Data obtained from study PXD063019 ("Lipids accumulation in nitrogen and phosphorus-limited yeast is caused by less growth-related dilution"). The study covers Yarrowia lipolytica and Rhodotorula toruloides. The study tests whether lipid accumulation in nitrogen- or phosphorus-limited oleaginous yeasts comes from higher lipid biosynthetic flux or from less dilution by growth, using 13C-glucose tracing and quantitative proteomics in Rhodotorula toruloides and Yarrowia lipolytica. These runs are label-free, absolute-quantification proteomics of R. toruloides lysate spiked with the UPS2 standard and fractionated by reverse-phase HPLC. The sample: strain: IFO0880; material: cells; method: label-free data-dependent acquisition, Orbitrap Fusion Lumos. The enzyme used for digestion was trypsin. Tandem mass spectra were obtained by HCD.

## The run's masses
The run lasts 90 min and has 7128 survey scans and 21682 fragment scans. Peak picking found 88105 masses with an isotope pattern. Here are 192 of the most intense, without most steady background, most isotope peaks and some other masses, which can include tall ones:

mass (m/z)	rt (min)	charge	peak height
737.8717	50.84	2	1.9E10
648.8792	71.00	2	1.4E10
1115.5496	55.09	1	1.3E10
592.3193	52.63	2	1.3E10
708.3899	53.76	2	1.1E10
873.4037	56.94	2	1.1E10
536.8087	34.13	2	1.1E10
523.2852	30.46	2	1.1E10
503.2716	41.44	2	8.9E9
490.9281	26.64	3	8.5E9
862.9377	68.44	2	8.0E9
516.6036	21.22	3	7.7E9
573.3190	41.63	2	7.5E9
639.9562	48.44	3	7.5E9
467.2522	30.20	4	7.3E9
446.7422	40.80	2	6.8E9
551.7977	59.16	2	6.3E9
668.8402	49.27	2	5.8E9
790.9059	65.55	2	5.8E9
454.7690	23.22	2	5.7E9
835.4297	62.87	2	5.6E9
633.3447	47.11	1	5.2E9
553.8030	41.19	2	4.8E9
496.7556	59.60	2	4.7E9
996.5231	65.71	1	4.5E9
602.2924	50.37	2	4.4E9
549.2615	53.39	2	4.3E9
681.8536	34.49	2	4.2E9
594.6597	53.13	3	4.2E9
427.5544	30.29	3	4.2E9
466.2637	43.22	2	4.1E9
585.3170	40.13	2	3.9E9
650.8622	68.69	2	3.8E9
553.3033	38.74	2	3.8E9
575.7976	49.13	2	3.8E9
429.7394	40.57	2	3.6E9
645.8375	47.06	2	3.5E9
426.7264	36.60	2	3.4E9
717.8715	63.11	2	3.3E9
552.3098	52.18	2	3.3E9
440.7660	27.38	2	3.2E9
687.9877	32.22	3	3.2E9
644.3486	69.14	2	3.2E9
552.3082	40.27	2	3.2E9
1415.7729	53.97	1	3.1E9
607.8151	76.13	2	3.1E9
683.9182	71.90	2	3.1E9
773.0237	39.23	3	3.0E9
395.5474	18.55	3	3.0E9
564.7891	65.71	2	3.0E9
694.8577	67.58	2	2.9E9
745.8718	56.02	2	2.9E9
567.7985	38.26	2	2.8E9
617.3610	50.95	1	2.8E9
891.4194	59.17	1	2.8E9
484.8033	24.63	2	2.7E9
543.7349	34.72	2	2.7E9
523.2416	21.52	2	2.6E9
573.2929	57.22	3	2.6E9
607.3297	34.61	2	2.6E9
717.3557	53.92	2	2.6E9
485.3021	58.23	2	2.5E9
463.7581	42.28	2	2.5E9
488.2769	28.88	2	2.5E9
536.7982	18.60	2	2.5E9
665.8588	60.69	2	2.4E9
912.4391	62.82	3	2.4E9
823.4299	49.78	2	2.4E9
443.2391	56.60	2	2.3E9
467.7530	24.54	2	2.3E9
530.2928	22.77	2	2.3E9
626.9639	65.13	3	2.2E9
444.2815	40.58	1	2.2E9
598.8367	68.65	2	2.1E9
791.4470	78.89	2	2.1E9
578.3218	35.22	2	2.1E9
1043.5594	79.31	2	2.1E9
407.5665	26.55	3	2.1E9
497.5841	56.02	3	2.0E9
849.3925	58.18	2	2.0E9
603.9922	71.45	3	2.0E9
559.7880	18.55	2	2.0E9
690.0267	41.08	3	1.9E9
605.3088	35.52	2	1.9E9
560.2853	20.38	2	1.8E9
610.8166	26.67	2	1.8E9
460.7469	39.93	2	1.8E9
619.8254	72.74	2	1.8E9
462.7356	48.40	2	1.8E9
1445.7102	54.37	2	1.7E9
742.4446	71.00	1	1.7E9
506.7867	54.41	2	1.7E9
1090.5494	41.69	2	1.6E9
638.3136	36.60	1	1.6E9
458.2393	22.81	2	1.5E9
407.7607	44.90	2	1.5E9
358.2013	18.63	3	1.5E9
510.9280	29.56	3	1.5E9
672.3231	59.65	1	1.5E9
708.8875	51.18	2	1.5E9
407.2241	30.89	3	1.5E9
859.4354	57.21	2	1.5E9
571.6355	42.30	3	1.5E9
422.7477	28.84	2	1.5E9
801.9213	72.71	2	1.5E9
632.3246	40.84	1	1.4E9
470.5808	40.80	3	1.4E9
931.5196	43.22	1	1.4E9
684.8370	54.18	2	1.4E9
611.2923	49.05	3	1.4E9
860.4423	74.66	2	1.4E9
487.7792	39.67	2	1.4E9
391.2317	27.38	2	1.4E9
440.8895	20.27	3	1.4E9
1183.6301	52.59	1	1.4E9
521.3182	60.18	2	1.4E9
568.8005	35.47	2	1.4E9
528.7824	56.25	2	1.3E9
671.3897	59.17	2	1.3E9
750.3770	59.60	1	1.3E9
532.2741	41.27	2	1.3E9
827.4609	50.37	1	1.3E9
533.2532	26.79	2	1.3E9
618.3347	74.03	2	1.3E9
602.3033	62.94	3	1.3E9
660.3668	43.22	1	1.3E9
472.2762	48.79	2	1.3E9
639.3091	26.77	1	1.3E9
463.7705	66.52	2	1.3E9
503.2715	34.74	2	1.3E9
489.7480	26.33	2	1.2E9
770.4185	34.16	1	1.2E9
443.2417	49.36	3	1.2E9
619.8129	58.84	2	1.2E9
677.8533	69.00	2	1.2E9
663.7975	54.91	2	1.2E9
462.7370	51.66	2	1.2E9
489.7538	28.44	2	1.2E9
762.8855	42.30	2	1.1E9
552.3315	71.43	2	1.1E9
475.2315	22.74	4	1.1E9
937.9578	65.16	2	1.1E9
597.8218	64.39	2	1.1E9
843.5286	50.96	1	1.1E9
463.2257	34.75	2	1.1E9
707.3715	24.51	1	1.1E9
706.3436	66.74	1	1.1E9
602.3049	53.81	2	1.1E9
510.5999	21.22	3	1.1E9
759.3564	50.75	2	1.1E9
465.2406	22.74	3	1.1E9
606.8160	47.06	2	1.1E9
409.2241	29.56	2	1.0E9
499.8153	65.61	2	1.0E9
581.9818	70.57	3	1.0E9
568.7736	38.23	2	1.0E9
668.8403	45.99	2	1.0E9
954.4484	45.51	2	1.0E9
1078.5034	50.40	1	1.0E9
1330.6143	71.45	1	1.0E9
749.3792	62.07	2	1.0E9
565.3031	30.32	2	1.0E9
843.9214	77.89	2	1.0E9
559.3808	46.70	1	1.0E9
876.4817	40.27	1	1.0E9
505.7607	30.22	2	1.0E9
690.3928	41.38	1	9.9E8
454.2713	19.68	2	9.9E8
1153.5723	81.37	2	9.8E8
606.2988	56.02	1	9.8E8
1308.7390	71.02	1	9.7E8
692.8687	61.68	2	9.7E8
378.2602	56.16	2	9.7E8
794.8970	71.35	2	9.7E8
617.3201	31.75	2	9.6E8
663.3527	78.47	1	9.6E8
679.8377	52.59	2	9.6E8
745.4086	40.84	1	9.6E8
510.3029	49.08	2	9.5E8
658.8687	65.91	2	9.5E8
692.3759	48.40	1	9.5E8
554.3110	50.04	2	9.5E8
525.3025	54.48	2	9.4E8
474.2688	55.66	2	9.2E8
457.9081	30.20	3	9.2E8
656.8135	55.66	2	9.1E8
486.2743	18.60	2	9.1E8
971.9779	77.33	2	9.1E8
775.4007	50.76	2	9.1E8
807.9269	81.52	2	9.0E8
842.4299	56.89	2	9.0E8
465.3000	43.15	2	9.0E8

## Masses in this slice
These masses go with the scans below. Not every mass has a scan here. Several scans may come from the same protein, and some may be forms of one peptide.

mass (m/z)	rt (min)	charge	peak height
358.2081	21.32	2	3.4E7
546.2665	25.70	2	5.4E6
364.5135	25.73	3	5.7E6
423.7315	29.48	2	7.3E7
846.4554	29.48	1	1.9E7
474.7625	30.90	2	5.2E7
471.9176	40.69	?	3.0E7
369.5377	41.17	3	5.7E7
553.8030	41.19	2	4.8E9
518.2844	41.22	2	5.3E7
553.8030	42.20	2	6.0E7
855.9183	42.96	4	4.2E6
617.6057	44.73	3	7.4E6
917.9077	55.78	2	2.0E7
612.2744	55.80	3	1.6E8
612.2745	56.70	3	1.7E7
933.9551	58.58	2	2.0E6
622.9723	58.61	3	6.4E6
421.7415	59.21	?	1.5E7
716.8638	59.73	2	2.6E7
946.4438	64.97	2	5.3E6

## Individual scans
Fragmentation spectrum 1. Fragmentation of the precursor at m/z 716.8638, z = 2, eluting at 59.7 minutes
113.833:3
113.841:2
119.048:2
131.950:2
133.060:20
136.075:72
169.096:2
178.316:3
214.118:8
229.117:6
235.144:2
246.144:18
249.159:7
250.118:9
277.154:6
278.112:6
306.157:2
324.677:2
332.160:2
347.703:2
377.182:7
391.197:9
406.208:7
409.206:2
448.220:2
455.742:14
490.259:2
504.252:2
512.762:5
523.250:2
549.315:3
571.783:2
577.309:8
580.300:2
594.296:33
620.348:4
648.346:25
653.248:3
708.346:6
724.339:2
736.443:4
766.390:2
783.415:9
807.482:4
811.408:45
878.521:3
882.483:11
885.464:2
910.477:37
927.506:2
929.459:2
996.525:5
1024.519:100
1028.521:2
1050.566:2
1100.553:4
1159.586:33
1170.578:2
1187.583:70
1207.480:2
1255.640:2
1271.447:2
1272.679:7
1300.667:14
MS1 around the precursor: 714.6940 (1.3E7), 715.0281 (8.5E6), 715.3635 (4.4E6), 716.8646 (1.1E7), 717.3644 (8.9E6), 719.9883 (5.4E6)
Top hit: RSLGYAYVNYLN
Estimated probability: 0.99
Source protein: Polyadenylate-binding protein (AAT19DRAFT_14549, A0A2T0A8G4)
Matched peaks:
  1024.519 b9
  136.075 imm. Y
  1187.583 b10
  811.408 b7
  910.477 b8
  594.296 b10^2
  1159.586 a10
  648.346 b6
  133.060 y1
  246.144 y2
  1300.667 b11
  455.742 b8^2
  882.483 a8
  391.197 y3-H2O
  250.118 int(NY-CO)
  783.415 a7
  214.118 int(VN)
  577.309 b5
  406.208 b7^2
  377.182 int(YVN)
  1272.679 a11
  249.159 int(YL-CO)
  708.346 p-NH3^2
  278.112 int(NY)
  229.117 y2-NH3
  277.154 int(YL)
  512.762 b9^2
  996.525 a9
  620.348 a6
  549.315 a5
  523.250 y4
  409.206 y3
  324.677 b6^2
  448.220 int(AYVN)
  504.252 b9-NH3^2

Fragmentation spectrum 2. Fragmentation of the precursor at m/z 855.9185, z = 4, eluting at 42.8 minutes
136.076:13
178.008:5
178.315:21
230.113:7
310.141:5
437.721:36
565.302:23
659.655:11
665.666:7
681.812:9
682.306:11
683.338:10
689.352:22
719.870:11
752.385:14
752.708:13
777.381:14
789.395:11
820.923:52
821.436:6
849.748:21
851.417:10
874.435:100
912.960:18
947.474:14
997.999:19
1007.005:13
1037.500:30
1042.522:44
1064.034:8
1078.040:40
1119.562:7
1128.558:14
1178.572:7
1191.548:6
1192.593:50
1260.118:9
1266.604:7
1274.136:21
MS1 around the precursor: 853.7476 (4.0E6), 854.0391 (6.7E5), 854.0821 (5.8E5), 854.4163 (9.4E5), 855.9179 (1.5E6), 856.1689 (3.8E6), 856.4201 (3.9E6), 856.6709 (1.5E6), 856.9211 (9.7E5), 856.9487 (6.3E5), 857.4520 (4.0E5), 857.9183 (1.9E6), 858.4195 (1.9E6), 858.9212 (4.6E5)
Top hit: TLDRPTTPTRPSDTTPSSTAATQYPPDPYSAK
Estimated probability: 0.90
Source protein: dolichyl-phosphate-mannose--protein mannosyltransferase (FGENESH: predicted gene_1.351, A0A0K3C7N4)
Matched peaks:
  874.435 y8
  820.923 b15^2
  1192.593 b23^2
  1042.522 b20^2
  1078.040 b21^2
  437.721 y8^2
  1037.500 y9
  565.302 y5
  1274.136 b24^2
  849.748 b24^3
  997.999 b19-H2O^2
  912.960 b17^2
  1128.558 b22^2
  947.474 b18-H2O^2
  777.381 y7
  1007.005 b19^2
  136.076 imm. Y
  752.708 b22^3
  719.870 b13^2
  851.417 p-H2O^4
  1266.604 y11
  1119.562 b22-H2O^2
  230.113 int(TQ)
  310.141 int(PPD)

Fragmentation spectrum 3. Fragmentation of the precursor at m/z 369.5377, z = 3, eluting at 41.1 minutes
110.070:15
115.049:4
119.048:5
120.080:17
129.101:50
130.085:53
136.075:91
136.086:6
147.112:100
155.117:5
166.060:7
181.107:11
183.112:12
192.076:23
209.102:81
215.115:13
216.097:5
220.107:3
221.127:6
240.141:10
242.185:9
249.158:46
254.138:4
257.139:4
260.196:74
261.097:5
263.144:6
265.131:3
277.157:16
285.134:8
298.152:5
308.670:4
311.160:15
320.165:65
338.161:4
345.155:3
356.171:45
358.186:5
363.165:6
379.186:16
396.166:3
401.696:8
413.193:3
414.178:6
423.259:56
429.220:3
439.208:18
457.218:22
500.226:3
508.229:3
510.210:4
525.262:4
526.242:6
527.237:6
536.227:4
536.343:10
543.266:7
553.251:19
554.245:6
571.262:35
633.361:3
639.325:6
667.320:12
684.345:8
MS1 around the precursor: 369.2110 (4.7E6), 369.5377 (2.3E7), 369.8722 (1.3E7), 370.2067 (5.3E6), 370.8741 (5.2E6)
Top hit: AHFTNLYIK
Estimated probability: 0.99
Source protein: Polyadenylate-binding protein (AAT19DRAFT_14549, A0A2T0A8G4)
Matched peaks:
  147.112 y1
  136.075 imm. Y
  209.102 b2
  260.196 y2
  423.259 y3
  130.085 y1-NH3
  129.101 y1-H2O
  356.171 b3
  571.262 b5
  457.218 b4
  553.251 b5-H2O
  439.208 b4-H2O
  120.080 imm. F
  110.070 imm. H
  667.320 b6-NH3
  181.107 a2
  536.343 y4
  242.185 y2-H2O
  285.134 int(HF)
  684.345 b6
  543.266 a5
  363.165 int(FTN)
  216.097 int(TN)
  338.161 b3-H2O
  257.139 int(HF-CO)
  500.226 int(HFTN)
  220.107 b4-H2O^2
  345.155 int(FTN-H2O)
  633.361 y5-NH3
  429.220 a4

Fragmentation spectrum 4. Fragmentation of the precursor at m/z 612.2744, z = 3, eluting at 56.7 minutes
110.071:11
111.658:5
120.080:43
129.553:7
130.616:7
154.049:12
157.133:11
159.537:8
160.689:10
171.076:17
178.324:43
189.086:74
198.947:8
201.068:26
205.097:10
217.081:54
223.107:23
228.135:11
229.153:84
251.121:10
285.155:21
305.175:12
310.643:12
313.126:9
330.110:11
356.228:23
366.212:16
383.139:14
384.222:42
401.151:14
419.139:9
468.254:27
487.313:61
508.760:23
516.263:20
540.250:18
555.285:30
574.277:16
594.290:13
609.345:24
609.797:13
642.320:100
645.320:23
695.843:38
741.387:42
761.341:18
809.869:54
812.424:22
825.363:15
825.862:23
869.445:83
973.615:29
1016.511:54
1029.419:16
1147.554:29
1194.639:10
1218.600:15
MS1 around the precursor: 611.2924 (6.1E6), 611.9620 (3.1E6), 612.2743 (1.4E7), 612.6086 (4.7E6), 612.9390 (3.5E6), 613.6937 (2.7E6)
Top hit: SEC[Nethylmaleimide]TAAMFGAVSSPSHK
Estimated probability: 0.99
Source protein: BY PROTMAP: gi|472586130|gb|EMS23658.1| homoisocitrate dehydrogenase [Rhodosporidium toruloides NP11] gi|647397786|emb|CDR41047.1| RHTO0S05e11166g1_1 [Rhodosporidium toruloides] (FGENESH: predicted gene_12.323, A0A0K3CNQ1)
Matched peaks:
  642.320 y6
  869.445 y9
  189.086 a2
  809.869 y15^2
  217.081 b2
  1016.511 y10
  120.080 imm. F
  741.387 y7
  695.843 y14^2
  555.285 y5
  1147.554 y11
  468.254 y4
  645.320 y13^2
  508.760 y10^2
  812.424 y8
  540.250 y15^3
  574.277 y11^2
  1218.600 y12
  401.151 int(C[Nethylmaleimide]TA)
  383.139 int(C[Nethylmaleimide]TA-H2O)
  609.797 y12^2
  228.135 int(GAV)
  330.110 int(C[Nethylmaleimide]T)
  110.071 imm. H
  205.097 int(FG)

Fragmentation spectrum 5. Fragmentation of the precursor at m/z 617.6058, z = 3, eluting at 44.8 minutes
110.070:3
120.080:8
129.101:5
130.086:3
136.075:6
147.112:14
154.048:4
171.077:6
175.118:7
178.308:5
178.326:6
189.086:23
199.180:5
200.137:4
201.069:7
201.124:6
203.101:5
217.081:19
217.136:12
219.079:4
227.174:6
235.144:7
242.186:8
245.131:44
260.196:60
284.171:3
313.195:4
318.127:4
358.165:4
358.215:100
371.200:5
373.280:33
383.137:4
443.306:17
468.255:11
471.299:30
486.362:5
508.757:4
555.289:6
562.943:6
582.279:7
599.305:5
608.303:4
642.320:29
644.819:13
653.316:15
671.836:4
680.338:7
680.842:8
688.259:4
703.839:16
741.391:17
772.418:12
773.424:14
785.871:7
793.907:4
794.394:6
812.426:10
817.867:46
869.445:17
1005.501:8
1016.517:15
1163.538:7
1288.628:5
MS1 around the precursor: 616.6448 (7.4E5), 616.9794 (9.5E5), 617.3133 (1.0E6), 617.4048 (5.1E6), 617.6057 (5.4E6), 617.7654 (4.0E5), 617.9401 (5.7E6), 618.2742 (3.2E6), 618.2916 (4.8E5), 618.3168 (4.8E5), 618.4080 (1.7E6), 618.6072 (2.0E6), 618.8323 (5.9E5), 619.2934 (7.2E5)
Against scan 4, this peptide measures about 15.99 Da heavier. The peaks in common include scan 4's y4, y5, y6, y7, y8, y9, y10 and y10^2. Shifted by that mass, divided by the ion's charge: scan 4's y11 to 1163.538, y11^2 to 582.279, y13^2 to 653.316, y14^2 to 703.839, y15^2 to 817.867.
Top hit: SEC[Nethylmaleimide]TAAM[Oxidation]FGAVSSPSHK
Estimated probability: 0.99
Source protein: BY PROTMAP: gi|472586130|gb|EMS23658.1| homoisocitrate dehydrogenase [Rhodosporidium toruloides NP11] gi|647397786|emb|CDR41047.1| RHTO0S05e11166g1_1 [Rhodosporidium toruloides] (FGENESH: predicted gene_12.323, A0A0K3CNQ1)
Matched peaks:
  817.867 y15^2
  642.320 y6
  189.086 a2
  217.081 b2
  869.445 y9
  741.391 y7
  703.839 y14^2
  1016.517 y10
  653.316 y13^2
  147.112 y1
  468.255 y4
  812.426 y8
  120.080 imm. F
  785.871 y15-CH4SO^2
  582.279 y11^2
  1163.538 y11
  555.289 y5
  371.200 y3
  129.101 y1-H2O
  688.259 b6
  671.836 y14-CH4SO^2
  508.757 y10^2
  284.171 y2
  130.086 y1-NH3
  110.070 imm. H

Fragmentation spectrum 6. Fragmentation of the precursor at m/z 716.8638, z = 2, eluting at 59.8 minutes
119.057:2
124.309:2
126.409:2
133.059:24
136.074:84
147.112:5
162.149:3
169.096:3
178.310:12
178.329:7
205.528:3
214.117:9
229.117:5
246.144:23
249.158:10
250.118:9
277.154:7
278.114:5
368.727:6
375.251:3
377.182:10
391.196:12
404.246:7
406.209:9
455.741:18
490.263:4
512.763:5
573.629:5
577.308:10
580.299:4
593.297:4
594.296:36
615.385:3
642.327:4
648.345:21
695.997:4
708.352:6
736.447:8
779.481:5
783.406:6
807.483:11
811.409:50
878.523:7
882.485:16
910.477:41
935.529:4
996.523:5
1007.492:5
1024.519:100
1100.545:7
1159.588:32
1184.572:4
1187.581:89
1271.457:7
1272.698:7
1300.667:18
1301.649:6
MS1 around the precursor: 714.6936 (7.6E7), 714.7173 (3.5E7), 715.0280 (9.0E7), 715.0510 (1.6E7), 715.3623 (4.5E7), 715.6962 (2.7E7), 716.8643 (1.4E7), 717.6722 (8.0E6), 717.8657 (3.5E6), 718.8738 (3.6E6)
Same precursor as scan 1 and at about the same time. The peaks in common include that scan's b8^2, b9, b9^2, b10, b10^2, b11, y1 and y2.
Top hit: RSLGYAYVNYLN
Estimated probability: 0.99
Source protein: Polyadenylate-binding protein (AAT19DRAFT_14549, A0A2T0A8G4)
Matched peaks:
  1024.519 b9
  1187.581 b10
  136.074 imm. Y
  811.409 b7
  910.477 b8
  594.296 b10^2
  1159.588 a10
  133.059 y1
  246.144 y2
  648.345 b6
  1300.667 b11
  455.741 b8^2
  882.485 a8
  391.196 y3-H2O
  249.158 int(YL-CO)
  377.182 int(YVN)
  577.308 b5
  406.209 b7^2
  214.117 int(VN)
  250.118 int(NY-CO)
  277.154 int(YL)
  708.352 p-NH3^2
  229.117 y2-NH3
  996.523 a9
  512.763 b9^2
  278.114 int(NY)
  1007.492 b9-NH3
  490.263 int(VNYL)
  642.327 b11-NH3^2

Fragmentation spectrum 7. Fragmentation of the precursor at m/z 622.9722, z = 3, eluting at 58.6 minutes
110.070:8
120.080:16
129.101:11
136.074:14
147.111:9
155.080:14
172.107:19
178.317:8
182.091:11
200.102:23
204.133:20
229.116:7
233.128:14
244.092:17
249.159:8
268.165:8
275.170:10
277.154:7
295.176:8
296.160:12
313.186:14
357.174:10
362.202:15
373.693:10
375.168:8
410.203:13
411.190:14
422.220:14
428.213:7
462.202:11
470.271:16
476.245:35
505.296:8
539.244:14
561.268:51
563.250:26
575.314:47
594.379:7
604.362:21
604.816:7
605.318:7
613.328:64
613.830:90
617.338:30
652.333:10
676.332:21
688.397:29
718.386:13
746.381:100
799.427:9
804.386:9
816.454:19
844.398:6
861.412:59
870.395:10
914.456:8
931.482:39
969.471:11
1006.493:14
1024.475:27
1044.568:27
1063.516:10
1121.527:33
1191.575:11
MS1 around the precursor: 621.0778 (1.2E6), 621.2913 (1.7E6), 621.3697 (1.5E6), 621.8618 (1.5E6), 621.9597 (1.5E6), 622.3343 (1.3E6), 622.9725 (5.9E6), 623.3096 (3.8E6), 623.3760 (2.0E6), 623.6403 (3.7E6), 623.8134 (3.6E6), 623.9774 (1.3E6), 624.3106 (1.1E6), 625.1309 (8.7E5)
Top hit: LRAEFEPYGQITSC[Nethylmaleimide]K
Estimated probability: 0.99
Source protein: Polyadenylate-binding protein (AAT19DRAFT_14549, A0A2T0A8G4)
Matched peaks:
  746.381 b6
  861.412 y7
  561.268 y9^2
  1121.527 y9
  617.338 b5
  1024.475 y8
  563.250 y4
  676.332 y5
  470.271 b4
  120.080 imm. F
  1006.493 b8
  422.220 b7^2
  136.074 imm. Y
  718.386 a6
  129.101 y1-H2O
  462.202 y3
  1191.575 b10
  1063.516 b9
  373.693 b6^2
  147.111 y1
  804.386 y6
  375.168 y2

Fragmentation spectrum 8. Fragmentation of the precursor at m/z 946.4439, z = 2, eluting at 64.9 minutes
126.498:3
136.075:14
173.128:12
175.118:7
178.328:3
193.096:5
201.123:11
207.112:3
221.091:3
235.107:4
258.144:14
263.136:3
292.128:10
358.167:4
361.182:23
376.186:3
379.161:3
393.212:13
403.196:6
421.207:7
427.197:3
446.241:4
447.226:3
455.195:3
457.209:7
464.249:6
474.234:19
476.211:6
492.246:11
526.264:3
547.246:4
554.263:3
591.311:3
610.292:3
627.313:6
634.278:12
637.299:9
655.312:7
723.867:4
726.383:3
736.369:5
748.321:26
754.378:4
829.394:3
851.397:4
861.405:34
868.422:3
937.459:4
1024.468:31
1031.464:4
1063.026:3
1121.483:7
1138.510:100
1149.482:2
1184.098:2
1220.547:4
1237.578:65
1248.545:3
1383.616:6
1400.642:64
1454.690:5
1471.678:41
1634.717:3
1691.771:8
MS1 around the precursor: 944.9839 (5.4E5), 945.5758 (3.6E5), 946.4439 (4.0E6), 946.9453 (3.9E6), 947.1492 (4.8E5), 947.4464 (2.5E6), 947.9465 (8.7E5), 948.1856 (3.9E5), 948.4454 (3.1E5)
Top hit: SLGYAYVNYLNSADGER
Estimated probability: 0.99
Source protein: Polyadenylate-binding protein (AAT19DRAFT_14549, A0A2T0A8G4)
Matched peaks:
  1138.510 y10
  1237.578 y11
  1400.642 y12
  1471.678 y13
  861.405 y8
  1024.468 y9
  748.321 y7
  361.182 y3
  474.234 b5-H2O
  136.075 imm. Y
  258.144 b3
  393.212 a4
  634.278 y6
  173.128 a2
  492.246 b5
  201.123 b2
  292.128 int(GYA)
  637.299 b6-H2O
  1691.771 y15
  421.207 b4
  175.118 y1
  655.312 b6
  1121.483 y10-NH3
  1383.616 y12-NH3
  464.249 a5
  403.196 b4-H2O
  627.313 a6
  476.211 y4
  193.096 int(GY-CO)
  736.369 b7-H2O
  547.246 y5
  1220.547 y11-NH3
  754.378 b7
  235.107 int(YA)
  851.397 b8-NH3
  221.091 int(GY)
  868.422 b8
  610.292 y11-H2O^2
  455.195 int(GYAY)
  726.383 a7
  207.112 int(YA-CO)

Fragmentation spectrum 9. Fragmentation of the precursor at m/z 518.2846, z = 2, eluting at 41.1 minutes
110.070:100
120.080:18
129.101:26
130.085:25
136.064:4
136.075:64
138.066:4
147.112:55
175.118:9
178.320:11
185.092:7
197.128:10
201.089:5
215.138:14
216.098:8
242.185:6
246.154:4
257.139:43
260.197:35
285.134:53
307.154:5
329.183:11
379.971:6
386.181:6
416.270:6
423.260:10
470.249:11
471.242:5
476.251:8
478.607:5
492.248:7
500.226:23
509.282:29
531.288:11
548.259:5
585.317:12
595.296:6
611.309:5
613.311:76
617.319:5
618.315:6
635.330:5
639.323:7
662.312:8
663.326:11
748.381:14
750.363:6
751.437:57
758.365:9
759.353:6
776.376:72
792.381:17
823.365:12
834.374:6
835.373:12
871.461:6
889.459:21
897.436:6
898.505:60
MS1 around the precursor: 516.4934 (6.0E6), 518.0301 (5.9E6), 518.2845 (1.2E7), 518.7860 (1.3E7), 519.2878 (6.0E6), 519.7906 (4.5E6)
Compared with scan 3, the neutral mass is about 71.04 Da lighter. Recurring here: scan 3's y1, y2 and y3. Moved by the same mass: that scan's b3 to 285.134 (b2 here), b4 to 386.181 (b3 here), b5 to 500.226 (b4 here), b6 to 613.311 (b5 here).
Top hit: HFTNLYIK
Estimated probability: 0.99
Source protein: Polyadenylate-binding protein (AAT19DRAFT_14549, A0A2T0A8G4)
Matched peaks:
  110.070 imm. H
  613.311 b5
  776.376 b6
  136.075 imm. Y
  898.505 y7
  751.437 y6
  147.112 y1
  285.134 b2
  257.139 a2
  260.197 y2
  509.282 p-H2O^2
  129.101 y1-H2O
  130.085 y1-NH3
  500.226 b4
  889.459 b7
  120.080 imm. F
  748.381 a6
  585.317 a5
  329.183 int(TNL)
  423.260 y3
  758.365 b6-H2O
  476.251 int(FTNL)
  216.098 int(TN)
  492.248 int(TNLY)
  386.181 b3
  759.353 b6-NH3
  242.185 y2-H2O
  595.296 b5-H2O
  307.154 b5^2

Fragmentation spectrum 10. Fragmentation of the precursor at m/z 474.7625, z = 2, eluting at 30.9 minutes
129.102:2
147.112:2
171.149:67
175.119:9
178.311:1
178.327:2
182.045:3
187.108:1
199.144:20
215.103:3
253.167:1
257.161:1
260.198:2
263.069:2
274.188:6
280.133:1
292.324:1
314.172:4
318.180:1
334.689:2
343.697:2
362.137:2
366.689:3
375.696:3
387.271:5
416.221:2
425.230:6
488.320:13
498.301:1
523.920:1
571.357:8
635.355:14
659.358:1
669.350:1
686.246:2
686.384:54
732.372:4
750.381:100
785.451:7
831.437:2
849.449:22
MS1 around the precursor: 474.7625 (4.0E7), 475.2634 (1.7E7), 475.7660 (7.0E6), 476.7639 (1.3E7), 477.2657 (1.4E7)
Top hit: VVDM[Oxidation]TIVR
Estimated probability: 0.99
Source protein: BY PROTMAP: gi|472586130|gb|EMS23658.1| homoisocitrate dehydrogenase [Rhodosporidium toruloides NP11] gi|647397786|emb|CDR41047.1| RHTO0S05e11166g1_1 [Rhodosporidium toruloides] (FGENESH: predicted gene_12.323, A0A0K3CNQ1)
Matched peaks:
  750.381 y6
  171.149 a2
  686.384 y6-CH4SO
  849.449 y7
  199.144 b2
  635.355 y5
  488.320 y4
  175.119 y1
  571.357 y5-CH4SO
  785.451 y7-CH4SO
  425.230 y7^2
  274.188 y2
  387.271 y3
  314.172 b3
  732.372 y6-H2O
  215.103 int(VD)
  375.696 y6^2
  366.689 y6-H2O^2
  263.069 int(DM[Oxidation])
  416.221 y7-H2O^2
  343.697 y6-CH4SO^2
  831.437 y7-H2O
  362.137 int(VDM[Oxidation])
  318.180 y5^2
  257.161 y2-NH3
  187.108 int(VD-CO)

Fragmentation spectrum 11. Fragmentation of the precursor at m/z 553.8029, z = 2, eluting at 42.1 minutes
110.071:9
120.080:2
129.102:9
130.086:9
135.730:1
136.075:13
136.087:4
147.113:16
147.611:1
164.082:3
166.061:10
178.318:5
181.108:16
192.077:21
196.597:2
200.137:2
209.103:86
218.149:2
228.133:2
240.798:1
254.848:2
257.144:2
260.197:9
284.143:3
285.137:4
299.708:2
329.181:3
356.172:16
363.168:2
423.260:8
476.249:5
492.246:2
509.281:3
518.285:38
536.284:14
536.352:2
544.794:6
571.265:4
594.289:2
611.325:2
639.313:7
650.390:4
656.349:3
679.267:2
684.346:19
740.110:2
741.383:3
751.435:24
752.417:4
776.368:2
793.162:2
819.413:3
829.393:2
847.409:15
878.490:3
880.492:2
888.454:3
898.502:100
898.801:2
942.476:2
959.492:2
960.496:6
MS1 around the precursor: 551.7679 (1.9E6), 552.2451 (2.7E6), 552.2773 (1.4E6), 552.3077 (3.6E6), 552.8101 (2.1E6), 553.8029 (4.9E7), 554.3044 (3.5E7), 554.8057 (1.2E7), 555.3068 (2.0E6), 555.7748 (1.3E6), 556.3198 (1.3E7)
The same neutral mass as scan 3, in a different charge state. Shared peaks include scan 3's b2, b3, b5, b6, y1, y2 and y3.
Top hit: AHFTNLYIK
Estimated probability: 0.99
Source protein: Polyadenylate-binding protein (AAT19DRAFT_14549, A0A2T0A8G4)
Matched peaks:
  898.502 y7
  209.103 b2
  518.285 y8^2
  751.435 y6
  684.346 b6
  181.108 a2
  356.172 b3
  147.113 y1
  847.409 b7
  136.075 imm. Y
  129.102 y1-H2O
  260.197 y2
  110.071 imm. H
  130.086 y1-NH3
  423.260 y3
  960.496 b8
  544.794 p-H2O^2
  476.249 int(FTNL)
  650.390 y5
  571.265 b5
  285.137 int(HF)
  329.181 int(TNL)
  656.349 a6
  509.281 y8-H2O^2
  819.413 a7
  363.168 int(FTN)
  120.080 imm. F
  829.393 b7-H2O
  228.133 int(NL)
  200.137 int(NL-CO)
  880.492 y7-H2O
  942.476 b8-H2O
  492.246 int(TNLY)

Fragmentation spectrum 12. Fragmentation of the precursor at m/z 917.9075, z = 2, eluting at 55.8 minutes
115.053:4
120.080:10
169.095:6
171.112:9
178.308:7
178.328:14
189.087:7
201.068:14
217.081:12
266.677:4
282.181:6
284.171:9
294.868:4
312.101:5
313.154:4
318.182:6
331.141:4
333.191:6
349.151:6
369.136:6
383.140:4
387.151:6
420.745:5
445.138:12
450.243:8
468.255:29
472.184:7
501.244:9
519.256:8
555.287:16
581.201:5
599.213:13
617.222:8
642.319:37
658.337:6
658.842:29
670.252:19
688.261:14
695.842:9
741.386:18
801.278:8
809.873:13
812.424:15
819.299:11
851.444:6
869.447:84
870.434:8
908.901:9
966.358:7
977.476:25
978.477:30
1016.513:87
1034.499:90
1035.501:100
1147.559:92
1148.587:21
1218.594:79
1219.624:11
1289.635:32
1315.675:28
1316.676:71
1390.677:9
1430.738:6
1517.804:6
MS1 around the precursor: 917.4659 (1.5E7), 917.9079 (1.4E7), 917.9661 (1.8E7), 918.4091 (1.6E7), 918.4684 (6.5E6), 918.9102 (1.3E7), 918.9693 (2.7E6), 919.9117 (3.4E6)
The same neutral mass as scan 4, in a different charge state. The peaks in common include scan 4's y7, y8, y9, y10, y11, y12, y14^2 and y15^2.
Top hit: SEC[Nethylmaleimide]TAAMFGAVSSPSHK
Estimated probability: 0.99
Source protein: BY PROTMAP: gi|472586130|gb|EMS23658.1| homoisocitrate dehydrogenase [Rhodosporidium toruloides NP11] gi|647397786|emb|CDR41047.1| RHTO0S05e11166g1_1 [Rhodosporidium toruloides] (FGENESH: predicted gene_12.323, A0A0K3CNQ1)
Matched peaks:
  1147.559 y11
  1016.513 y10
  869.447 y9
  1218.594 y12
  642.319 y6
  1289.635 y13
  468.255 y4
  670.252 b6-H2O
  741.386 y7
  555.287 y5
  812.424 y8
  688.261 b6
  809.873 y15^2
  599.213 b5-H2O
  445.138 b3
  217.081 b2
  819.299 b7
  120.080 imm. F
  1390.677 y14
  695.842 y14^2
  908.901 p-H2O^2
  284.171 y2
  450.243 y4-H2O
  617.222 b5
  189.087 a2
  472.184 int(C[Nethylmaleimide]TAA)
Likely interfering peptide: AVFSNPAIGPGGAYAGAASR (2+, m/z 917.47): b2 171.112, b3 318.182, b5 519.256, y11 977.476, y12 1034.499, y15 1315.675

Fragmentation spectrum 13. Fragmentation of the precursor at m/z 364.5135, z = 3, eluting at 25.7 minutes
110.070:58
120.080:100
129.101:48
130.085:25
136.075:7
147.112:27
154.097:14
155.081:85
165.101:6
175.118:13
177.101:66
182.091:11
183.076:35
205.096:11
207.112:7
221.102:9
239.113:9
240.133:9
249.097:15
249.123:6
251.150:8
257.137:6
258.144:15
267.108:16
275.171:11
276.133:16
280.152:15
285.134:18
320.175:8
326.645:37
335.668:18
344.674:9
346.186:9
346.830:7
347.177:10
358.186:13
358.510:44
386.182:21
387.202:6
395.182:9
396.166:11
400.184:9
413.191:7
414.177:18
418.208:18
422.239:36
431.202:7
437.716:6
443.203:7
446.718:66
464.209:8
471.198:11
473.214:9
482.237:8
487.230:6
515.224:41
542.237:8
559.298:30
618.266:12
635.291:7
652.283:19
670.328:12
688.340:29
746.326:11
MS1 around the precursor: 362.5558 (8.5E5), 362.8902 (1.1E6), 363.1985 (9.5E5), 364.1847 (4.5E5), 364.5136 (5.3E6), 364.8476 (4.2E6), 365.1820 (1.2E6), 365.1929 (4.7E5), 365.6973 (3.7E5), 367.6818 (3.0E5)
Top hit: QAGFEHFQK
Estimated probability: 0.99
Source protein: BY PROTMAP: gi|472586130|gb|EMS23658.1| homoisocitrate dehydrogenase [Rhodosporidium toruloides NP11] gi|647397786|emb|CDR41047.1| RHTO0S05e11166g1_1 [Rhodosporidium toruloides] (FGENESH: predicted gene_12.323, A0A0K3CNQ1)
Matched peaks:
  120.080 imm. F
  177.101 int(GF-CO)
  446.718 y7^2
  110.070 imm. H
  129.101 y1-H2O
  358.510 p-H2O^3
  515.224 b5-H2O
  326.645 b6-H2O^2
  422.239 y3
  183.076 b2-NH3
  559.298 y4
  688.340 y5
  147.112 y1
  130.085 y1-NH3
  386.182 b4-H2O
  652.283 b6-H2O
  418.208 y6^2
  414.177 int(FEH)
  335.668 y5-H2O^2
  285.134 int(HF)
  276.133 int(FQ)
  267.108 int(EH)
  249.097 int(EH-H2O)
  258.144 y2-NH3
  280.152 y4^2
  670.328 y5-H2O
  396.166 int(FEH-H2O)
  275.171 y2
  471.198 int(GFEH)
  205.096 int(GF)
  182.091 b2-H2O
  239.113 b3-H2O
  344.674 y5^2
  473.214 b8^2
  542.237 int(EHFQ)
  482.237 y8^2
  464.209 b8-H2O^2
  413.191 int(HFQ)
  437.716 y7-H2O^2
  257.137 int(HF-CO)

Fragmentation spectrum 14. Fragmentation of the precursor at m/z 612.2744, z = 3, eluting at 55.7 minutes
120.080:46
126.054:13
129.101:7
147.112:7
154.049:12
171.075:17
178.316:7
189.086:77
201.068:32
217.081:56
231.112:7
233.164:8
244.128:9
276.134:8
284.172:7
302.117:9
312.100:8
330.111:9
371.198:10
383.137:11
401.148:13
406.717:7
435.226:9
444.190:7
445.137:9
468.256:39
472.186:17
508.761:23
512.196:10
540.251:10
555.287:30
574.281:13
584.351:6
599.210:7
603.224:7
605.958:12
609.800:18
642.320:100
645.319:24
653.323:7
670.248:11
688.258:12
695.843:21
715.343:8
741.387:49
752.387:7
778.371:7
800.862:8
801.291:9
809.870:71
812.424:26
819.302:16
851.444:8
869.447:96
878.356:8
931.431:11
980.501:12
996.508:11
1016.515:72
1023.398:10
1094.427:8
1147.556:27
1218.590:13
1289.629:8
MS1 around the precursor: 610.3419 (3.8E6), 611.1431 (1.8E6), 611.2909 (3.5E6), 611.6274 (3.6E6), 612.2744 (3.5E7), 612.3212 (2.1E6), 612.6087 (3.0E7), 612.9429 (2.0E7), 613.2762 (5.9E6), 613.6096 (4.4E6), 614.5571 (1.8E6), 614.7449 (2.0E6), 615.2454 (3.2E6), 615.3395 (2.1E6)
The same precursor as scan 4. The peaks in common include scan 4's y11, y11^2, y12, y12^2, y13^2, y14^2, y15^2 and y15^3.
Top hit: SEC[Nethylmaleimide]TAAMFGAVSSPSHK
Estimated probability: 0.99
Source protein: BY PROTMAP: gi|472586130|gb|EMS23658.1| homoisocitrate dehydrogenase [Rhodosporidium toruloides NP11] gi|647397786|emb|CDR41047.1| RHTO0S05e11166g1_1 [Rhodosporidium toruloides] (FGENESH: predicted gene_12.323, A0A0K3CNQ1)
Matched peaks:
  642.320 y6
  869.447 y9
  189.086 a2
  1016.515 y10
  809.870 y15^2
  217.081 b2
  741.387 y7
  120.080 imm. F
  468.256 y4
  555.287 y5
  1147.556 y11
  812.424 y8
  645.319 y13^2
  508.761 y10^2
  695.843 y14^2
  609.800 y12^2
  472.186 int(C[Nethylmaleimide]TAA)
  819.302 b7
  1218.590 y12
  401.148 int(C[Nethylmaleimide]TA)
  574.281 y11^2
  688.258 b6
  383.137 int(C[Nethylmaleimide]TA-H2O)
  670.248 b6-H2O
  540.251 y15^3
  1023.398 b9
  244.128 int(TAA)
  435.226 y9^2
  445.137 b3
  330.111 int(C[Nethylmaleimide]T)
  302.117 int(C[Nethylmaleimide]T-CO)
  801.291 b7-H2O
  1094.427 b10
  276.134 int(FGA)
  312.100 int(C[Nethylmaleimide]T-H2O)
  851.444 y9-H2O
  800.862 y15-H2O^2
  1289.629 y13
  147.112 y1
  284.172 y2
  406.717 y8^2
  129.101 y1-H2O
  599.210 b5-H2O

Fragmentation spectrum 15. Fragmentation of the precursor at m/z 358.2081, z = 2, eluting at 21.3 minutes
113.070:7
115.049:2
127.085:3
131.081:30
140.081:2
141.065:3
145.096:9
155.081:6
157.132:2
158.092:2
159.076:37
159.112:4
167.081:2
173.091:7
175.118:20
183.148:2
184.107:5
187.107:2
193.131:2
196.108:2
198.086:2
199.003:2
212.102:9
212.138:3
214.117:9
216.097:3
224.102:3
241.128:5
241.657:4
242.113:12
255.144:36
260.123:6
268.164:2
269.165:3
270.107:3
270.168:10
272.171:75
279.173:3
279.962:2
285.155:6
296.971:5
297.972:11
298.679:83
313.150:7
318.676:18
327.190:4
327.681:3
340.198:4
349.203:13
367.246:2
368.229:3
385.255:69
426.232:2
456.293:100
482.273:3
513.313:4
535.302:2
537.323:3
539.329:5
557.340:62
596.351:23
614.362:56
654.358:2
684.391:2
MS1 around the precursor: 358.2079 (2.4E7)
Top hit: TGTALPR
Estimated probability: 0.99
Source protein: BY PROTMAP: gi|472586130|gb|EMS23658.1| homoisocitrate dehydrogenase [Rhodosporidium toruloides NP11] gi|647397786|emb|CDR41047.1| RHTO0S05e11166g1_1 [Rhodosporidium toruloides] (FGENESH: predicted gene_12.323, A0A0K3CNQ1)
Matched peaks:
  456.293 y4
  298.679 y6-H2O^2
  272.171 y2
  385.255 y3
  557.340 y5
  614.362 y6
  159.076 b2
  255.144 y2-NH3
  131.081 a2
  596.351 y6-H2O
  175.118 y1
  349.203 p-H2O^2
  242.113 b3-H2O
  270.168 y5-H2O^2
  145.096 int(TA-CO)
  173.091 int(TA)
  313.150 b4-H2O
  260.123 b3
  155.081 int(TA-H2O)
  539.329 y5-H2O
  368.229 y3-NH3
  141.065 b2-H2O
  279.173 y5^2
  158.092 y1-NH3
  426.232 b5-H2O
  367.246 y3-H2O

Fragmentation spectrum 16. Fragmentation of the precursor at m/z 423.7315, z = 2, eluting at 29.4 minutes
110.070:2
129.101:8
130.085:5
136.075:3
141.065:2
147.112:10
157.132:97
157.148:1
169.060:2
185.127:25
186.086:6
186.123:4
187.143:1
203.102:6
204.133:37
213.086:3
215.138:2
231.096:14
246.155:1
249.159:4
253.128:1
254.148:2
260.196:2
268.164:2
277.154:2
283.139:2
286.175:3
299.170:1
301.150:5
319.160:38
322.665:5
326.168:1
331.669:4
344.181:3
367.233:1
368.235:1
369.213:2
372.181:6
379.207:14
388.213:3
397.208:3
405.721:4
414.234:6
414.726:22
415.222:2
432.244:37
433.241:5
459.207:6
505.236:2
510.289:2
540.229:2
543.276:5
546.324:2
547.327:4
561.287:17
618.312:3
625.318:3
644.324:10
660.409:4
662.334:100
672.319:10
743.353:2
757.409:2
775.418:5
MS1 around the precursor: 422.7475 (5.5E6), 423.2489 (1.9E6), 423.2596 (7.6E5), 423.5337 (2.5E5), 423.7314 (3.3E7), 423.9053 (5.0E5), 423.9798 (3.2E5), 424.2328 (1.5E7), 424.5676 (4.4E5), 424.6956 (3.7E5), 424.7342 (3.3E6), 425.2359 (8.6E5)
Top hit: ALTELN[Deamidated]GK
Estimated probability: 0.99
Source protein: Polyadenylate-binding protein (AAT19DRAFT_14549, A0A2T0A8G4)
Matched peaks:
  662.334 y6
  157.132 a2
  319.160 y3
  204.133 y2
  432.244 y4
  185.127 b2
  414.726 p-H2O^2
  561.287 y5
  231.096 int(TE)
  379.207 y7-H2O^2
  644.324 y6-H2O
  147.112 y1
  129.101 y1-H2O
  414.234 y4-H2O
  203.102 int(TE-CO)
  459.207 int(TELN[Deamidated])
  543.276 y5-H2O
  775.418 y7
  301.150 y3-H2O
  322.665 y6-H2O^2
  130.085 y1-NH3
  186.123 y2-H2O
  331.669 y6^2
  344.181 int(LTE)
  213.086 int(TE-H2O)
  397.208 b4-H2O
  625.318 b6-H2O
  388.213 y7^2
  286.175 b3
  757.409 y7-H2O
  268.164 b3-H2O
  510.289 b5-H2O
  215.138 int(LT)
  415.222 b4
  187.143 int(LT-CO)
  326.168 int(LTE-H2O)

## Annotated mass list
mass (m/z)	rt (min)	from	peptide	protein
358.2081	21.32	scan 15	TGTALPR	BY PROTMAP: gi|472586130|gb|EMS23658.1| homoisocitrate dehydrogenase [Rhodosporidium toruloides NP11] gi|647397786|emb|CDR41047.1| RHTO0S05e11166g1_1 [Rhodosporidium toruloides] (A0A0K3CNQ1)
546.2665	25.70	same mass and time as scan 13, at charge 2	QAGFEHFQK	BY PROTMAP: gi|472586130|gb|EMS23658.1| homoisocitrate dehydrogenase [Rhodosporidium toruloides NP11] gi|647397786|emb|CDR41047.1| RHTO0S05e11166g1_1 [Rhodosporidium toruloides] (A0A0K3CNQ1)
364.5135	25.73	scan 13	QAGFEHFQK	BY PROTMAP: gi|472586130|gb|EMS23658.1| homoisocitrate dehydrogenase [Rhodosporidium toruloides NP11] gi|647397786|emb|CDR41047.1| RHTO0S05e11166g1_1 [Rhodosporidium toruloides] (A0A0K3CNQ1)
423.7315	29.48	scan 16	ALTELN[Deamidated]GK	Polyadenylate-binding protein (A0A2T0A8G4)
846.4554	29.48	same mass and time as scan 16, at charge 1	ALTELN[Deamidated]GK	Polyadenylate-binding protein (A0A2T0A8G4)
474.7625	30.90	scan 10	VVDM[Oxidation]TIVR	BY PROTMAP: gi|472586130|gb|EMS23658.1| homoisocitrate dehydrogenase [Rhodosporidium toruloides NP11] gi|647397786|emb|CDR41047.1| RHTO0S05e11166g1_1 [Rhodosporidium toruloides] (A0A0K3CNQ1)
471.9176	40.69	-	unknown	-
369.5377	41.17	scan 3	AHFTNLYIK	Polyadenylate-binding protein (A0A2T0A8G4)
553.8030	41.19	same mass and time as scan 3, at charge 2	AHFTNLYIK	Polyadenylate-binding protein (A0A2T0A8G4)
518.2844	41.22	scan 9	HFTNLYIK	Polyadenylate-binding protein (A0A2T0A8G4)
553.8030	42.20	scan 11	AHFTNLYIK	Polyadenylate-binding protein (A0A2T0A8G4)
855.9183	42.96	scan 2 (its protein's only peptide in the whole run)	TLDRPTTPTRPSDTTPSSTAATQYPPDPYSAK	dolichyl-phosphate-mannose--protein mannosyltransferase (A0A0K3C7N4) (rests on one peptide)
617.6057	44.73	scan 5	SEC[Nethylmaleimide]TAAM[Oxidation]FGAVSSPSHK	BY PROTMAP: gi|472586130|gb|EMS23658.1| homoisocitrate dehydrogenase [Rhodosporidium toruloides NP11] gi|647397786|emb|CDR41047.1| RHTO0S05e11166g1_1 [Rhodosporidium toruloides] (A0A0K3CNQ1)
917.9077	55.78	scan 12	SEC[Nethylmaleimide]TAAMFGAVSSPSHK	BY PROTMAP: gi|472586130|gb|EMS23658.1| homoisocitrate dehydrogenase [Rhodosporidium toruloides NP11] gi|647397786|emb|CDR41047.1| RHTO0S05e11166g1_1 [Rhodosporidium toruloides] (A0A0K3CNQ1)
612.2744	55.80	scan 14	SEC[Nethylmaleimide]TAAMFGAVSSPSHK	BY PROTMAP: gi|472586130|gb|EMS23658.1| homoisocitrate dehydrogenase [Rhodosporidium toruloides NP11] gi|647397786|emb|CDR41047.1| RHTO0S05e11166g1_1 [Rhodosporidium toruloides] (A0A0K3CNQ1)
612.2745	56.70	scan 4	SEC[Nethylmaleimide]TAAMFGAVSSPSHK	BY PROTMAP: gi|472586130|gb|EMS23658.1| homoisocitrate dehydrogenase [Rhodosporidium toruloides NP11] gi|647397786|emb|CDR41047.1| RHTO0S05e11166g1_1 [Rhodosporidium toruloides] (A0A0K3CNQ1)
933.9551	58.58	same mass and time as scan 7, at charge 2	LRAEFEPYGQITSC[Nethylmaleimide]K	Polyadenylate-binding protein (A0A2T0A8G4)
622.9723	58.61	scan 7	LRAEFEPYGQITSC[Nethylmaleimide]K	Polyadenylate-binding protein (A0A2T0A8G4)
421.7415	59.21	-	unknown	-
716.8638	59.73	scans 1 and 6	RSLGYAYVNYLN	Polyadenylate-binding protein (A0A2T0A8G4)
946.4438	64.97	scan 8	SLGYAYVNYLNSADGER	Polyadenylate-binding protein (A0A2T0A8G4)

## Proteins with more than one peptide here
- Scans 1, 3, 6, 7, 8, 9, 11 and 16: 6 peptides of Polyadenylate-binding protein (AAT19DRAFT_14549, A0A2T0A8G4). These scans cover residues 112-129, 251-259, 373-387 and 413-420 of its 715 residues.
- Scans 4, 5, 10, 12, 13, 14 and 15: 4 peptides of BY PROTMAP: gi|472586130|gb|EMS23658.1| homoisocitrate dehydrogenase [Rhodosporidium toruloides NP11] gi|647397786|emb|CDR41047.1| RHTO0S05e11166g1_1 [Rhodosporidium toruloides] (FGENESH: predicted gene_12.323, A0A0K3CNQ1). These scans cover residues 50-65, 73-89 and 123-130 of its 363 residues.